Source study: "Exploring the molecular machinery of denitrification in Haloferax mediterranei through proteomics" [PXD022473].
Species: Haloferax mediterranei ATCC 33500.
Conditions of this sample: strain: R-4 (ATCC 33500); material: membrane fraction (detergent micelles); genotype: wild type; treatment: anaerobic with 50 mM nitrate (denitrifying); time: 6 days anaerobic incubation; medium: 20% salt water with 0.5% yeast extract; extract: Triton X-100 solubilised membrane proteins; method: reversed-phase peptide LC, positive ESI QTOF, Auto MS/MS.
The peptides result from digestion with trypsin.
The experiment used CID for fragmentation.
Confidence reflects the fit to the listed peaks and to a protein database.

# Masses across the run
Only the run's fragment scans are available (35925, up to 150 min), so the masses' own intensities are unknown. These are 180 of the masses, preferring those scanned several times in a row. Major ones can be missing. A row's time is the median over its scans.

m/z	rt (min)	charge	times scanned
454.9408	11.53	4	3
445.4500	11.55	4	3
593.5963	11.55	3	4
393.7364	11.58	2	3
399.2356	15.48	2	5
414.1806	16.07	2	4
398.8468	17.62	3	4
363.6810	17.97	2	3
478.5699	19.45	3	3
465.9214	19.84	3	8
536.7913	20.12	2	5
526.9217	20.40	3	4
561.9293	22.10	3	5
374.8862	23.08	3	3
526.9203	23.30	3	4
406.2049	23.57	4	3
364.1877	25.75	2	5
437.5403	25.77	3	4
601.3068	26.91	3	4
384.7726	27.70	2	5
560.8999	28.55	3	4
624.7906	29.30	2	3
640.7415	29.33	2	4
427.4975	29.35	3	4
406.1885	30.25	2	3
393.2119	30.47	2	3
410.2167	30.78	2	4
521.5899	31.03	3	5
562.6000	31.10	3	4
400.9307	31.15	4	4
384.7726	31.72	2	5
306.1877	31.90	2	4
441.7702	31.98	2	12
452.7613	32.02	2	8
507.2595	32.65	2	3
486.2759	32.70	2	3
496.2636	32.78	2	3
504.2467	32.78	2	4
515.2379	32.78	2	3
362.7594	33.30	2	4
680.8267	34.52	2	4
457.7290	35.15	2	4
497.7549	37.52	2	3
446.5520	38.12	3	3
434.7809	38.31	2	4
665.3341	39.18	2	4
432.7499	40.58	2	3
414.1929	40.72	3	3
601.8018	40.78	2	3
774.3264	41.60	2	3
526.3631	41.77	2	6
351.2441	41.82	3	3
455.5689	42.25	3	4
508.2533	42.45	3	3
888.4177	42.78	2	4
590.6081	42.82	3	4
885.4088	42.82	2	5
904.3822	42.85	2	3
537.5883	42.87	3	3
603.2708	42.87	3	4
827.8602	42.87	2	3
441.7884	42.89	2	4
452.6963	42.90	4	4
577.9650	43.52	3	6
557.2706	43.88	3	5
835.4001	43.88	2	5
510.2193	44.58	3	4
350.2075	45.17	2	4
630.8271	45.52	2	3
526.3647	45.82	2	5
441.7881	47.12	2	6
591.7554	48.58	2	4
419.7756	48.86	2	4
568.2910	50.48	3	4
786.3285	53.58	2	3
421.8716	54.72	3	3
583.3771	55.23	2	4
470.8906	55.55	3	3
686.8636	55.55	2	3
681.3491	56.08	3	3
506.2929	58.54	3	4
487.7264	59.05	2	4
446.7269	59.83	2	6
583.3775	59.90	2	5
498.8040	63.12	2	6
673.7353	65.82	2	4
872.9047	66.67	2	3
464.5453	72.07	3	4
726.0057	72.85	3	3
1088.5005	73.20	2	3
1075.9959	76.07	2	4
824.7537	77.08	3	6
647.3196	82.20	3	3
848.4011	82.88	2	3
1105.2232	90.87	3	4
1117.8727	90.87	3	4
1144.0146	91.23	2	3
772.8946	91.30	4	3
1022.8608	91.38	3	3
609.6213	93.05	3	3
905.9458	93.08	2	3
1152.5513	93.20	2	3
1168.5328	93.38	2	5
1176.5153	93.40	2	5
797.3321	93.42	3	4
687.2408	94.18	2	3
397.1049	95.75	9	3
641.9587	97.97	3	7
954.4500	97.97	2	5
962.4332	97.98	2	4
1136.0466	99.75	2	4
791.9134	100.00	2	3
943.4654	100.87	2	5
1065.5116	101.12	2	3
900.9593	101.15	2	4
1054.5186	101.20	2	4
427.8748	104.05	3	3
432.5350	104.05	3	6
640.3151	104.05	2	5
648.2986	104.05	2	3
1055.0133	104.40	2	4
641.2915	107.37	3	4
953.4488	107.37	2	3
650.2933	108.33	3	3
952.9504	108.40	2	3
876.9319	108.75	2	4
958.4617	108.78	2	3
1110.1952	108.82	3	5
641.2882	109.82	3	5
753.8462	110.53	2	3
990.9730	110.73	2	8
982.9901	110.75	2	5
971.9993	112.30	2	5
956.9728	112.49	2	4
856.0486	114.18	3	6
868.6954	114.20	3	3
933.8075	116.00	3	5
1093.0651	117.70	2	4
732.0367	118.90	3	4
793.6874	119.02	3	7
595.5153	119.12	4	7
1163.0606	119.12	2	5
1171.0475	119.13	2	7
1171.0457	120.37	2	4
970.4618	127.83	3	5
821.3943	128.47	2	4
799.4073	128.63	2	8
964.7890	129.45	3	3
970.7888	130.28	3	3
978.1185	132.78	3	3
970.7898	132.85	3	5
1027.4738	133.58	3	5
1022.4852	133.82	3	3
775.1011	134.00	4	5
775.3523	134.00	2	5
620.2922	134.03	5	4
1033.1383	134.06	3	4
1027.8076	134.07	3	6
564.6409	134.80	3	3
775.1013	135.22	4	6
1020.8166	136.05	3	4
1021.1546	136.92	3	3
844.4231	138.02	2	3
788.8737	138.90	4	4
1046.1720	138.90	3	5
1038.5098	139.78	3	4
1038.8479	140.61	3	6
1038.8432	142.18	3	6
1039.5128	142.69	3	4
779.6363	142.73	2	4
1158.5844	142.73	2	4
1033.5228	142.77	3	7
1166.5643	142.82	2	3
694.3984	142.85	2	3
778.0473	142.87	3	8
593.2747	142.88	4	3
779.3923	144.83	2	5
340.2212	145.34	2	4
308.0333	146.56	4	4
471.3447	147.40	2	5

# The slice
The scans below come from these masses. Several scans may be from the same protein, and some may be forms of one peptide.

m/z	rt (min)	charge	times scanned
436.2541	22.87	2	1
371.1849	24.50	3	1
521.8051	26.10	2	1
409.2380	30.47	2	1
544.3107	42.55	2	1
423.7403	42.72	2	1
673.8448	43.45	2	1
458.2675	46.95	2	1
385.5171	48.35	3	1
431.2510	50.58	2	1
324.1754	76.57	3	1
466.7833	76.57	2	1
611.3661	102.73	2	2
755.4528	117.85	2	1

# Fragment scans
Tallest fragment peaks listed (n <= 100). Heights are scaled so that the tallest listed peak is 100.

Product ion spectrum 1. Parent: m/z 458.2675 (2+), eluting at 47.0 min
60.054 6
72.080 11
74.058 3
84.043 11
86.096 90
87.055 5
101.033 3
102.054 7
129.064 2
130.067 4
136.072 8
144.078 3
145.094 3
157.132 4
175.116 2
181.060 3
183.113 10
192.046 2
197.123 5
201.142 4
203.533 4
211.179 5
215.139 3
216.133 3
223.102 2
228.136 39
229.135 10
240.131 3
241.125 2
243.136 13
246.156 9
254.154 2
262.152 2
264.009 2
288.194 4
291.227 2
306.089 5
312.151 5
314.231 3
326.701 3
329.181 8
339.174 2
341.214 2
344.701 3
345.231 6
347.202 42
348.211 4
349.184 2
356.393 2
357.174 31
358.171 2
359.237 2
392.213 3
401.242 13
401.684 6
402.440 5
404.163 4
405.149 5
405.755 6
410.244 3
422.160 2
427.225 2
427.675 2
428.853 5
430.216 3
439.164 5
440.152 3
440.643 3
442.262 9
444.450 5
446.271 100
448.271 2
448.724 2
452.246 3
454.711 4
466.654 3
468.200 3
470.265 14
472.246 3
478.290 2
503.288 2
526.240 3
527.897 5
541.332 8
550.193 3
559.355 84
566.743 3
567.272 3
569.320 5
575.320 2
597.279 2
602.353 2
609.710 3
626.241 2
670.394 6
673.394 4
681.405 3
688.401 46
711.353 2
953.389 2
Ion assignments: 72.08 (imm(V)) | 84.04 (imm(E-H2O)) | 86.10 (imm(L/I)) | 87.06 (a2) | 102.05 (imm(E)) | 175.12 (y1) | 228.14 (b3) | 246.16 (y2) | 329.18 (a4) | 344.70 (y6 2+) | 347.20 (y3) | 357.17 (b4) | 401.24 (y7 2+) | 442.26 (a5) | 446.27 (y4) | 452.25 (b5-H2O) | 470.27 (b5) | 541.33 (a6) | 559.36 (y5) | 569.32 (b6) | 670.39 (y6-H2O) | 688.40 (y6)
Potential peptides:
* GGLELVTAR [99%]
From: A24 family peptidase (pppA, I3R8U1)

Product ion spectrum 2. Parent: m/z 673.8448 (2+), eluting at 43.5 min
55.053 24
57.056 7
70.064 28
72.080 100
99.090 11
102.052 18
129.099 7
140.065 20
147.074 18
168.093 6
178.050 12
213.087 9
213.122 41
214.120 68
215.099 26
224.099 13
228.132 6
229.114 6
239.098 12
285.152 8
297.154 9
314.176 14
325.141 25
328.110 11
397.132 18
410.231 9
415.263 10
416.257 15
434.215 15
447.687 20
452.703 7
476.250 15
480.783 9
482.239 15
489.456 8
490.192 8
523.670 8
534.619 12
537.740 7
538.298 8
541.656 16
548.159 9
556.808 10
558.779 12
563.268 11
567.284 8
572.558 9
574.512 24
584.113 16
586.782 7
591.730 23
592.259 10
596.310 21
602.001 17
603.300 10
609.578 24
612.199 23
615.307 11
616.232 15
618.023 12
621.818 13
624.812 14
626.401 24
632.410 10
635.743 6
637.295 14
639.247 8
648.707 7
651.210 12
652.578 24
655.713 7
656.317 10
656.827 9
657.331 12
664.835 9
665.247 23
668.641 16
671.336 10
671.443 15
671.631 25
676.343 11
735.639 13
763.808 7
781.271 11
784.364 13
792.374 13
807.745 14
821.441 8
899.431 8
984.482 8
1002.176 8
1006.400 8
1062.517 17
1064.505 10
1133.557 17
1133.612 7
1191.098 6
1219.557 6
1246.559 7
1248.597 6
Ion assignments: 72.08 (imm(V)) | 129.10 (y1-H2O) | 214.12 (b2) | 285.15 (b3) | 325.14 (b4-NH3) | 434.22 (y4) | 538.30 (b6-H2O) | 558.78 (y11-NH3 2+) | 563.27 (y5) | 567.28 (y11 2+) | 615.31 (y12-H2O 2+) | 664.84 (prec-H2O 2+) | 671.34 (b7) | 676.34 (y6) | 984.48 (b10) | 1062.52 (y10) | 1133.56 (y11)
Potential peptides:
* VNAGTLDIEASEK [90%]
From: Propionyl-CoA carboxylase, carboxyltransferase subunit (pccB, I3R7F1)

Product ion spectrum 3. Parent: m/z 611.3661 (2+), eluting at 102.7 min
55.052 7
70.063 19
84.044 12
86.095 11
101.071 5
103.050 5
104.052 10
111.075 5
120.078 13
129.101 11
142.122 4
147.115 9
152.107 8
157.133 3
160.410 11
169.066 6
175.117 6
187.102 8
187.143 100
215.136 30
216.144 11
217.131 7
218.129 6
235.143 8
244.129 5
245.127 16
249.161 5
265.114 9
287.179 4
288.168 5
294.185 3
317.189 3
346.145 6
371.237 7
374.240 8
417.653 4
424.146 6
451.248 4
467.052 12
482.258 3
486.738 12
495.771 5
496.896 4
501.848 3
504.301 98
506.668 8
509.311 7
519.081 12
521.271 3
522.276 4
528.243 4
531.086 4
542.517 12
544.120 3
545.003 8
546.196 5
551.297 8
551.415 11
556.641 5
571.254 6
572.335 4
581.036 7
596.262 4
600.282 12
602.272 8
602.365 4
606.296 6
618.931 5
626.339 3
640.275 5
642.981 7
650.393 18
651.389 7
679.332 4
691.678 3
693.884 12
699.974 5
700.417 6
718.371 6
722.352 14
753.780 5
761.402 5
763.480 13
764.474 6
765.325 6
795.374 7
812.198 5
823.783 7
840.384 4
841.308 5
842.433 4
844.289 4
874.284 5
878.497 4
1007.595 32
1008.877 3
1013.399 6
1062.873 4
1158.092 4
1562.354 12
Ion assignments: 70.06 (imm(P)) | 86.10 (imm(L/I)) | 120.08 (imm(F)) | 129.10 (y1-H2O) | 147.12 (y1) | 187.14 (a2) | 215.14 (b2) | 244.13 (y2-NH3) | 245.13 (internal PF) | 294.19 (b3-H2O) | 317.19 (y5-NH3 2+) | 374.24 (y3) | 504.30 (y8 2+) | 572.34 (b5) | 602.37 (prec-H2O 2+) | 650.39 (y5) | 763.48 (y6) | 1007.60 (y8)
Potential peptides:
* TLPFLYILNK [95%]
From: ABC transporter substrate-binding protein (BM92_18060, A0A059TYS0)

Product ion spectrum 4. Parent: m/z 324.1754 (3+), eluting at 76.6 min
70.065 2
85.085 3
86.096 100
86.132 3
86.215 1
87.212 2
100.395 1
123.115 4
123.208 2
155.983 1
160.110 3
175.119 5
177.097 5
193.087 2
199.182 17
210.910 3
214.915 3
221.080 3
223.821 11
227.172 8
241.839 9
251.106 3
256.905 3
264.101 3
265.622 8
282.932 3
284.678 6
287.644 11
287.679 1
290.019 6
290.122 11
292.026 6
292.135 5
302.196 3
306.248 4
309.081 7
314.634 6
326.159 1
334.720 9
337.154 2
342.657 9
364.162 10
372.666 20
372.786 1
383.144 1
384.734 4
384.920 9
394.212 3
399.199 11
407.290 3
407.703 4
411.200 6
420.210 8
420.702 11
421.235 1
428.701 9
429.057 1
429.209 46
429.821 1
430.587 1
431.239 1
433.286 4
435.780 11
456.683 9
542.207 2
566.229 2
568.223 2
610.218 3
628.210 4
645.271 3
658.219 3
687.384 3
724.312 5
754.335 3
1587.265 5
Ion assignments: 86.10 (imm(L/I)) | 175.12 (y1) | 199.18 (a2) | 227.17 (b2) | 364.16 (y6-NH3 2+) | 372.67 (y6 2+) | 420.21 (y7-H2O 2+) | 420.70 (y7-NH3 2+) | 429.21 (y7 2+) | 645.27 (y5)
Potential peptides:
* LLVDGFLR with a calcium ion in place of two protons (+37.947 Da); the site is not settled [65%]
* another sequence or form [35%]
From: MaoC family dehydratase (maoC3, I3R8L1), if the peptide is right

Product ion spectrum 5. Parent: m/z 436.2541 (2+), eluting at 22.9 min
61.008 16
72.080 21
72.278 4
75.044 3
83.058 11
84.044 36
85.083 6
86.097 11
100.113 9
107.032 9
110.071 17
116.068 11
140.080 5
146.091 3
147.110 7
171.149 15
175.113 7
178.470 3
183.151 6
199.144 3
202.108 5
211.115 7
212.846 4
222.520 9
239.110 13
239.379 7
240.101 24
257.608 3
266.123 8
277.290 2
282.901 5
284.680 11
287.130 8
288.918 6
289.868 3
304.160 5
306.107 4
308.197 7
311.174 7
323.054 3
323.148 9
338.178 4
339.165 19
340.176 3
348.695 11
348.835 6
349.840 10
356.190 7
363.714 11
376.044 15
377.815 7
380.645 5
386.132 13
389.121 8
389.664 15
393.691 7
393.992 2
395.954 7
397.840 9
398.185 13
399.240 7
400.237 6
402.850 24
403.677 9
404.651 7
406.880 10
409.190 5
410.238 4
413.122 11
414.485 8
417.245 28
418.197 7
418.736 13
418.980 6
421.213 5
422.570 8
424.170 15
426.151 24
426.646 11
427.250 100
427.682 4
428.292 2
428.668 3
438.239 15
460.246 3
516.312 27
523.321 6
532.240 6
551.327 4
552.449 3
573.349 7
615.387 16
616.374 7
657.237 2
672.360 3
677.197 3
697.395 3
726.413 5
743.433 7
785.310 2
Ion assignments: 72.08 (imm(V)) | 84.04 (imm(E-H2O)) | 86.10 (imm(L/I)) | 239.11 (b2-H2O) | 240.10 (b2-NH3) | 287.13 (y2-NH3) | 304.16 (y2) | 308.20 (y5 2+) | 338.18 (b3-H2O) | 339.17 (b3-NH3) | 356.19 (b3) | 363.71 (y6-NH3 2+) | 399.24 (y3-H2O) | 417.25 (y3) | 427.25 (prec-H2O 2+) | 438.24 (b4-NH3) | 516.31 (y4) | 551.33 (b5-NH3) | 615.39 (y5) | 697.40 (b6) | 726.41 (y6-NH3) | 743.43 (y6)
Potential peptides:
* QQVVIER [99%]
From: ABC transporter substrate-binding protein (BM92_18060, A0A059TYS0)

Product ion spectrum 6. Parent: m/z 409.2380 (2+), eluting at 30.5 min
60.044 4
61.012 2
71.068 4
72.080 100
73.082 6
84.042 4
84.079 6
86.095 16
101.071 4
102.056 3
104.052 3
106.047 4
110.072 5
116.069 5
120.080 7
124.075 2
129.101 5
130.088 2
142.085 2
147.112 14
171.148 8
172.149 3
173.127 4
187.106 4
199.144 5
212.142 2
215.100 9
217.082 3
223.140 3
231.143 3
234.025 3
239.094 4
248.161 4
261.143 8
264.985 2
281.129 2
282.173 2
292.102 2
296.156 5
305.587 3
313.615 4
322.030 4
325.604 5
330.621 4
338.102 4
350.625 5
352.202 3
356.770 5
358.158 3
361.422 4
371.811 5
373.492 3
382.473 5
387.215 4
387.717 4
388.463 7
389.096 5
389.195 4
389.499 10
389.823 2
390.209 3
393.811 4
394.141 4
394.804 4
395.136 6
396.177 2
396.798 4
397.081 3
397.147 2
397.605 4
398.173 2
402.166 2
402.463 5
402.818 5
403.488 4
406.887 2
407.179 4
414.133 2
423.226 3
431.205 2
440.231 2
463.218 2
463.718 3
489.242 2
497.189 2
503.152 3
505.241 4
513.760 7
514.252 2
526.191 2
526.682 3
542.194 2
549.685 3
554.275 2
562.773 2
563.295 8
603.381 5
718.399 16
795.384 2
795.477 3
Ion assignments: 72.08 (imm(V)) | 73.08 (imm(V) M+1) | 86.10 (imm(L/I)) | 102.06 (imm(E)) | 129.10 (y1-H2O) | 130.09 (y1-NH3) | 147.11 (y1) | 187.11 (a2) | 215.10 (b2) | 248.16 (y2) | 603.38 (y5) | 718.40 (y6)
Potential peptides:
* VDELLTK [80%]
* another sequence or form [20%]
From: ABC transporter substrate-binding protein (BM92_18060, A0A059TYS0), if the peptide is right

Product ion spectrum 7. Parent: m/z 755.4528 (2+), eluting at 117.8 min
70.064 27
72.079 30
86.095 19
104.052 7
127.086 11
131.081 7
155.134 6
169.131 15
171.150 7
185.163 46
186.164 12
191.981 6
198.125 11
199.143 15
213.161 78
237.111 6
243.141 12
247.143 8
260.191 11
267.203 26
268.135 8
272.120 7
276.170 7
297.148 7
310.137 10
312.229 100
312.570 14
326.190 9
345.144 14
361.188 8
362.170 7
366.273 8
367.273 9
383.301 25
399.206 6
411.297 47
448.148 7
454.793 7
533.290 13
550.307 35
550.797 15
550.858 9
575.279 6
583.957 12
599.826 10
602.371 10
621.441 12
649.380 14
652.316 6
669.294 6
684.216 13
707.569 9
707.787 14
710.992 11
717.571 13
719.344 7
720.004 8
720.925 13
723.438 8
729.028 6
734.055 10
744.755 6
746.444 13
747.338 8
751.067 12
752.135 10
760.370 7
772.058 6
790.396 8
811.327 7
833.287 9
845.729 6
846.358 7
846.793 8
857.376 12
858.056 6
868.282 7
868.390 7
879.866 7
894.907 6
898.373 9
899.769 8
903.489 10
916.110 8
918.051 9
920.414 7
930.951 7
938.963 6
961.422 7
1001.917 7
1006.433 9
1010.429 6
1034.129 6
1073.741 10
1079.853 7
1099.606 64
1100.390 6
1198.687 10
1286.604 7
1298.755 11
Ion assignments: 70.06 (imm(P)) | 72.08 (imm(V)) | 86.10 (imm(L/I)) | 185.16 (a2) | 186.16 (a2 M+1) | 213.16 (b2) | 312.23 (b3) | 383.30 (a4) | 411.30 (b4) | 533.29 (y4) | 550.31 (y9 2+) | 649.38 (y11 2+) | 746.44 (prec-H2O 2+) | 790.40 (y6) | 903.49 (y7) | 1099.61 (y9) | 1198.69 (y10)
Potential peptides:
* LVVVPVLAWTAWR [99%]
From: A24 family peptidase (pppA, I3R8U1)

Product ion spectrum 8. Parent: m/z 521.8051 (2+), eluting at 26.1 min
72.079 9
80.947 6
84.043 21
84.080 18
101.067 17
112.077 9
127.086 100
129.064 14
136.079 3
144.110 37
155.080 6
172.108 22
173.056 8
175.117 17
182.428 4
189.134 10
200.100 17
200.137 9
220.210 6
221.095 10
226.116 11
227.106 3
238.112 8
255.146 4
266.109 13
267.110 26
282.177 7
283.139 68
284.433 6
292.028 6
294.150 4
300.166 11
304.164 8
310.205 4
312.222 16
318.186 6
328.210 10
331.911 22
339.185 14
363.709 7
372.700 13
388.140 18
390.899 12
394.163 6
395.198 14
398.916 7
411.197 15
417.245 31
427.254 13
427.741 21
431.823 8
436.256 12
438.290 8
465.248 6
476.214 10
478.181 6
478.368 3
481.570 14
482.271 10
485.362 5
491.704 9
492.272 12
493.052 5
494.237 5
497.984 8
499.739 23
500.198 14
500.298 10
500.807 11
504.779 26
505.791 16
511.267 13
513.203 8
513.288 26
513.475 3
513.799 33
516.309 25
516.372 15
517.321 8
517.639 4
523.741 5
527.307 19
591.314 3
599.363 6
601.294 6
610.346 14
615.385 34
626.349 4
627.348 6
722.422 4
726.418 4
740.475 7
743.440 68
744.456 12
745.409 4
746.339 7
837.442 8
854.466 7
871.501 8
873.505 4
Against scan 5, the neutral mass is about 171.10 Da heavier. The peaks in common include scan 5's y2, y3, y4, y5 and y6.
Ion assignments: 72.08 (imm(V)) | 84.04 (imm(E-H2O)) | 84.08 (imm(K-NH3)) | 144.11 (a1) | 172.11 (b1) | 175.12 (y1) | 255.15 (b4-H2O 2+) | 283.14 (b2-NH3) | 300.17 (b2) | 304.16 (y2) | 363.71 (y6-NH3 2+) | 411.20 (b3-NH3) | 417.25 (y3) | 427.25 (y7-H2O 2+) | 427.74 (y7-NH3 2+) | 436.26 (y7 2+) | 513.29 (prec-NH3 2+) | 516.31 (y4) | 615.39 (y5) | 722.42 (b6-NH3) | 726.42 (y6-NH3) | 743.44 (y6) | 854.47 (y7-NH3) | 871.50 (y7)
Potential peptides:
* (carb)-KQQVVIER [60%]
* K(carb)QQVVIER [30%]
From: ABC transporter substrate-binding protein (BM92_18060, A0A059TYS0)

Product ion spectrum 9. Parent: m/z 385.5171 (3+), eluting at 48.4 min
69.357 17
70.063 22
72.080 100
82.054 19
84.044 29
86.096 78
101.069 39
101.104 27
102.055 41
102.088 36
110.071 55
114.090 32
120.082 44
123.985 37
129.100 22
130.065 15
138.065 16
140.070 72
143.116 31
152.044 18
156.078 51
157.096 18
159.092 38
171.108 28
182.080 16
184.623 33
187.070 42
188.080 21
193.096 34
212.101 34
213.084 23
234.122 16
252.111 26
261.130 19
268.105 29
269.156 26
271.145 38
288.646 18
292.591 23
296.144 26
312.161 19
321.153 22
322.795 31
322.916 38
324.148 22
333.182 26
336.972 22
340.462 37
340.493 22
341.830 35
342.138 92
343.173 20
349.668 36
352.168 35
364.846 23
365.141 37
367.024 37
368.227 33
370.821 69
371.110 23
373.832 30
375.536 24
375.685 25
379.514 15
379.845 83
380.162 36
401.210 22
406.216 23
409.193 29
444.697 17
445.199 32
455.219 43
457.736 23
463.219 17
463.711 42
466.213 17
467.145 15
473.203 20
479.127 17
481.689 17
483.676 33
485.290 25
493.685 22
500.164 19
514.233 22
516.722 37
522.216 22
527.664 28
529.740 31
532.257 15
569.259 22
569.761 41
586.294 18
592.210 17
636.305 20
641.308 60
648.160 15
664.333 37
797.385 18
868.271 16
Ion assignments: 84.04 (imm(E-H2O)) | 86.10 (imm(L/I)) | 101.07 (a1) | 102.06 (imm(E)) | 110.07 (imm(H)) | 120.08 (imm(F)) | 159.09 (imm(W)) | 187.07 (y2-H2O) | 212.10 (b2-H2O) | 213.08 (b2-NH3) | 321.15 (y5 2+) | 342.14 (y3) | 379.51 (prec-H2O 3+) | 379.85 (prec-NH3 3+) | 455.22 (y4) | 463.22 (y7 2+) | 514.23 (b4) | 641.31 (y5)
Potential peptides:
* QTFHWLHEG [90%]
From: ABC transporter substrate-binding protein (BM92_18060, A0A059TYS0)

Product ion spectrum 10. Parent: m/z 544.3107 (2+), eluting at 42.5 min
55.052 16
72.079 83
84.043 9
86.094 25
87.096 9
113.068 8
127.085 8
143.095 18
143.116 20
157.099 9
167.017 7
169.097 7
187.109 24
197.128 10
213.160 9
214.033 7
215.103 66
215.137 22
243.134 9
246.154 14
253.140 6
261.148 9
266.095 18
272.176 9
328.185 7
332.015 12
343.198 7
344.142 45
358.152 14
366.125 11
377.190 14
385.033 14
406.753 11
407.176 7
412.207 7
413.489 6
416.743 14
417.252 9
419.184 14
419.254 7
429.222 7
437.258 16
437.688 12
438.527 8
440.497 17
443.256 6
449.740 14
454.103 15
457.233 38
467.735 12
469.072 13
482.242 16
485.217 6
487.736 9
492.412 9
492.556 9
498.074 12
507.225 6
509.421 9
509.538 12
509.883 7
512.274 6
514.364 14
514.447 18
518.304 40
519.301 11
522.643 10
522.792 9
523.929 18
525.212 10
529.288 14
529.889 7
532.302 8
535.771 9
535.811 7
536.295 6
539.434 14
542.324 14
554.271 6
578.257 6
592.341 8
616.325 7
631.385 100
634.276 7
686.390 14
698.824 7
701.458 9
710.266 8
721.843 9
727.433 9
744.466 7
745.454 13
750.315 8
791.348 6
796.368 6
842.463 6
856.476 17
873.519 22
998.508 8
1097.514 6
Ion assignments: 72.08 (imm(V)) | 84.04 (imm(E-H2O)) | 86.09 (imm(L/I)) | 187.11 (a2) | 215.10 (b2) | 246.15 (y2) | 344.14 (b3) | 417.25 (y3) | 437.26 (y7 2+) | 457.23 (b4) | 518.30 (y4) | 631.39 (y5) | 727.43 (y6-NH3) | 744.47 (y6) | 842.46 (b7) | 856.48 (y7-NH3) | 873.52 (y7)
Potential peptides:
* VDELLTK(carb)AR [90%]
From: ABC transporter substrate-binding protein (BM92_18060, A0A059TYS0)

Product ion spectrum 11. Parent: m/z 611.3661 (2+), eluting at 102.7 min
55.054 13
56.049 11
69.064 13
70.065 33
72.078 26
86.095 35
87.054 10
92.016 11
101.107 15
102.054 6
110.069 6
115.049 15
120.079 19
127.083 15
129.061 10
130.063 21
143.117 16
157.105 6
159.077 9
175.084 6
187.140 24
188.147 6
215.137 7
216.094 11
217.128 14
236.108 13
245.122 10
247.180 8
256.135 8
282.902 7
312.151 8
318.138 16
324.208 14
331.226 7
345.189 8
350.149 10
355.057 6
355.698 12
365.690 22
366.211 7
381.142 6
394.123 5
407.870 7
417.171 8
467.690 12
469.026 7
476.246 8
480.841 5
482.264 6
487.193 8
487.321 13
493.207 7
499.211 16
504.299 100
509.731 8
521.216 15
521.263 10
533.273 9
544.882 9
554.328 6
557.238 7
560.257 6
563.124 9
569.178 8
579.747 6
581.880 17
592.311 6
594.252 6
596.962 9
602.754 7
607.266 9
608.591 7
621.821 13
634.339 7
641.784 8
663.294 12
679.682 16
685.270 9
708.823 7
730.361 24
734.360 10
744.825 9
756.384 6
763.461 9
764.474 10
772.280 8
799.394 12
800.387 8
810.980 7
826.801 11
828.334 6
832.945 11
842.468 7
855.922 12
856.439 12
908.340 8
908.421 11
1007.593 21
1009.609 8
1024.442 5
Ion assignments: no assignments
Potential peptides: unknown

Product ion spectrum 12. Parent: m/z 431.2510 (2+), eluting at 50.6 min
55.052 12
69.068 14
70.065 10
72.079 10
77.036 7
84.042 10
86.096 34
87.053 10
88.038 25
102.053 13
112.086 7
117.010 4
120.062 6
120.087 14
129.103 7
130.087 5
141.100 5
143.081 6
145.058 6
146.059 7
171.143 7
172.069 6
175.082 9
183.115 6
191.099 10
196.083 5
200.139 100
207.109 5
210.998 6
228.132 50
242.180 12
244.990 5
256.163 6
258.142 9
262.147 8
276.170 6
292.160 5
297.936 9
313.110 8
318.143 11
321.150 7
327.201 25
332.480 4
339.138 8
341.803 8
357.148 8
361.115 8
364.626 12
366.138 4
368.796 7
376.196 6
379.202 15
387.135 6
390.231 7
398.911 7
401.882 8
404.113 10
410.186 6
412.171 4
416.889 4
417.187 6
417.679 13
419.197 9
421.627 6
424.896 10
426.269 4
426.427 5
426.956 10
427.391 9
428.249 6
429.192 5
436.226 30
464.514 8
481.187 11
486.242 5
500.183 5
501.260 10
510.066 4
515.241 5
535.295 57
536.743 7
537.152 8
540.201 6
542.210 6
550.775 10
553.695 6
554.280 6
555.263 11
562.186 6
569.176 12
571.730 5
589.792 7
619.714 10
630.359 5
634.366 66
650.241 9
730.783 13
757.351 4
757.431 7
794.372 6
Ion assignments: 72.08 (imm(V)) | 86.10 (imm(L/I)) | 112.09 (imm(R-NH3)) | 200.14 (a2) | 228.13 (b2) | 256.16 (internal VVG) | 327.20 (b3) | 379.20 (y3) | 419.20 (y4-NH3) | 426.27 (b4) | 436.23 (y4) | 535.30 (y5) | 630.36 (b6) | 634.37 (y6)
Potential peptides:
* NIVVGFGR [98%]
From: Propionyl-CoA carboxylase, carboxyltransferase subunit (pccB, I3R7F1)

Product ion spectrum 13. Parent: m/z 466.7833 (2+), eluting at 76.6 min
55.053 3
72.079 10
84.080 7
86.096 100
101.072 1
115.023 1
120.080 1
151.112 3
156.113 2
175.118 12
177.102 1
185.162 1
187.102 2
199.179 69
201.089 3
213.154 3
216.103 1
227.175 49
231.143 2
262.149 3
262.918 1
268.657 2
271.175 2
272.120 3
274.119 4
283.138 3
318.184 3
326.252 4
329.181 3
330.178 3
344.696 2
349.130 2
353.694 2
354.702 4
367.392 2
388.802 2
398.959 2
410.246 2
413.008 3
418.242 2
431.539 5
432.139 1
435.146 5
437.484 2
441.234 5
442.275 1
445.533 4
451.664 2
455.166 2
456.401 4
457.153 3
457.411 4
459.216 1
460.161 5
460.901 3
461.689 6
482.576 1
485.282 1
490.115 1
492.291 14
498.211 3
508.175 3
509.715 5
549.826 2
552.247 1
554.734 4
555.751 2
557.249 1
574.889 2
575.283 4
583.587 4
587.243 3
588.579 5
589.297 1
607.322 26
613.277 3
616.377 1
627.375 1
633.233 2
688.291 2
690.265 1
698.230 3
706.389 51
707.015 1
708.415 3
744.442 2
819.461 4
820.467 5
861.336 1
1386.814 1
Ion assignments: 72.08 (imm(V)) | 86.10 (imm(L/I)) | 120.08 (imm(F)) | 175.12 (y1) | 199.18 (a2) | 227.18 (b2) | 271.18 (y2-NH3) | 344.70 (y6-H2O 2+) | 353.69 (y6 2+) | 410.25 (y7 2+) | 418.24 (y3-NH3) | 492.29 (y4) | 607.32 (y5) | 706.39 (y6) | 819.46 (y7)
Potential peptides:
* LLVDGFLR [90%]
From: MaoC family dehydratase (maoC3, I3R8L1)

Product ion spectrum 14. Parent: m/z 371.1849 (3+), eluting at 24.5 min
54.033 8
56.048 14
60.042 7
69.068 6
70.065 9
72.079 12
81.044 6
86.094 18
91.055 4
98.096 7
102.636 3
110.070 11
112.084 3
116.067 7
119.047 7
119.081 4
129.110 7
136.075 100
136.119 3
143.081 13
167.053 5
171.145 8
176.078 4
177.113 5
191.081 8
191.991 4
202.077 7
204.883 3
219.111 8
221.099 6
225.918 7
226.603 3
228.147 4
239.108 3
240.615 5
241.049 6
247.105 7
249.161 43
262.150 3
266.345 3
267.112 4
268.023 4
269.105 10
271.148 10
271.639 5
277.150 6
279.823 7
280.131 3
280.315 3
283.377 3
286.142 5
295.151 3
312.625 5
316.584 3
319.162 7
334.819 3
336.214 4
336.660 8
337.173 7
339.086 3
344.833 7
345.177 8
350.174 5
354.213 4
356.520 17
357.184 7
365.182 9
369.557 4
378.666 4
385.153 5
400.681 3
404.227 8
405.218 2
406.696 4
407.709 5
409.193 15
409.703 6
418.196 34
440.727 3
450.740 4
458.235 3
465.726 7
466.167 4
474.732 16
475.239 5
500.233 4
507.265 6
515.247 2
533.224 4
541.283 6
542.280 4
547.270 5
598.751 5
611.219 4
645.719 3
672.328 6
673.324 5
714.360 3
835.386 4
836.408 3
Ion assignments: 86.09 (imm(L/I)) | 110.07 (imm(H)) | 136.08 (imm(Y)) | 249.16 (a2) | 269.11 (internal MH) | 271.15 (y4 2+) | 277.15 (b2) | 336.66 (y5 2+) | 365.18 (prec-H2O 3+) | 404.23 (y3) | 409.19 (y6-H2O 2+) | 418.20 (y6 2+) | 465.73 (y7-H2O 2+) | 474.73 (y7 2+) | 541.28 (y4) | 672.33 (y5) | 835.39 (y6)
Potential peptides:
* YIYMHTQR [95%]
From: ABC transporter substrate-binding protein (BM92_18060, A0A059TYS0)

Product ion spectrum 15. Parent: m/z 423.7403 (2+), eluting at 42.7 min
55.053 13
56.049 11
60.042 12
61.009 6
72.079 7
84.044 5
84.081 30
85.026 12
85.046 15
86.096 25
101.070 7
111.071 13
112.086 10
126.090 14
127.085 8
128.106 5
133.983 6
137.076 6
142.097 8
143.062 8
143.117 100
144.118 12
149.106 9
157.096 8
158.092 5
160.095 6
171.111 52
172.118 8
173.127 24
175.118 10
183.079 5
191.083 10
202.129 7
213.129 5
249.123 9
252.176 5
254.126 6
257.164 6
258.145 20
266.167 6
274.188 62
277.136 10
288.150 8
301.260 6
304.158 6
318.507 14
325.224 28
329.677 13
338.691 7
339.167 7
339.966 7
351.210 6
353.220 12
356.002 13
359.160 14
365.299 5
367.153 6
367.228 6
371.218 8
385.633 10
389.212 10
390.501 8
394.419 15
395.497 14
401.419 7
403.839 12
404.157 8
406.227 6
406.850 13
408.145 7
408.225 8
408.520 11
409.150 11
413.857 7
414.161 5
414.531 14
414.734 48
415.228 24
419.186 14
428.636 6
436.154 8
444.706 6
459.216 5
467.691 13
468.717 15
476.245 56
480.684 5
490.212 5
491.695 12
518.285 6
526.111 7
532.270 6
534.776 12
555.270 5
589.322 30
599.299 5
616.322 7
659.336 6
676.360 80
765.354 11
Ion assignments: 72.08 (imm(V)) | 86.10 (imm(L/I)) | 112.09 (imm(R-NH3)) | 143.12 (a2) | 144.12 (a2 M+1) | 158.09 (y1-NH3) | 171.11 (b2) | 175.12 (y1) | 257.16 (y2-NH3) | 258.15 (b3) | 274.19 (y2) | 329.68 (y6-H2O 2+) | 353.22 (b4-H2O) | 389.21 (y3) | 414.73 (prec-H2O 2+) | 415.23 (prec-NH3 2+) | 459.22 (y4-NH3) | 476.25 (y4) | 555.27 (b6-H2O) | 589.32 (y5) | 659.34 (y6-NH3) | 676.36 (y6)
Potential peptides:
* GLSLSDVR [99%]
From: A24 family peptidase (pppA, I3R8U1)

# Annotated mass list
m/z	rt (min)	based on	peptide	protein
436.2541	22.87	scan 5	QQVVIER	ABC transporter substrate-binding protein (A0A059TYS0)
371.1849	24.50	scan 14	YIYMHTQR	ABC transporter substrate-binding protein (A0A059TYS0)
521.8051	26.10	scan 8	(carb)-KQQVVIER (site uncertain)	ABC transporter substrate-binding protein (A0A059TYS0)
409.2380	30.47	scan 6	VDELLTK (uncertain)	ABC transporter substrate-binding protein (A0A059TYS0), if the peptide is right
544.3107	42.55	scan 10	VDELLTK(carb)AR	ABC transporter substrate-binding protein (A0A059TYS0)
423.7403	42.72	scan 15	GLSLSDVR	pppA
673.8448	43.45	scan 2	VNAGTLDIEASEK	pccB
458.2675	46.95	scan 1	GGLELVTAR	pppA
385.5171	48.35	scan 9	QTFHWLHEG	ABC transporter substrate-binding protein (A0A059TYS0)
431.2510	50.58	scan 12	NIVVGFGR	pccB
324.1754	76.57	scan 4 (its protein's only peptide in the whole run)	LLVDGFLR, carrying a calcium ion in place of two protons (+37.947 Da) at an undetermined site (uncertain)	maoC3, if the peptide is right (rests on one peptide)
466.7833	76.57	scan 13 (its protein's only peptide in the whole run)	LLVDGFLR	maoC3 (rests on one peptide)
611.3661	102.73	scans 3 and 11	TLPFLYILNK	ABC transporter substrate-binding protein (A0A059TYS0)
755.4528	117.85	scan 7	LVVVPVLAWTAWR	pppA

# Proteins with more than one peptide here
- Scans 1, 7 and 15: 3 peptides of A24 family peptidase (pppA, I3R8U1). These scans cover residues 13-25, 206-213 and 290-298 of its 337 residues.
- Scans 2 and 12: 2 peptides of Propionyl-CoA carboxylase, carboxyltransferase subunit (pccB, I3R7F1). These scans cover residues 308-315 and 330-342 of its 516 residues.
- Scans 3, 5, 8, 9, 10 and 14: 6 peptides of ABC transporter substrate-binding protein (BM92_18060, A0A059TYS0). These scans cover residues 196-205, 247-254, 322-329, 494-502 and 556-564 of its 564 residues. Scan 6 may belong here too.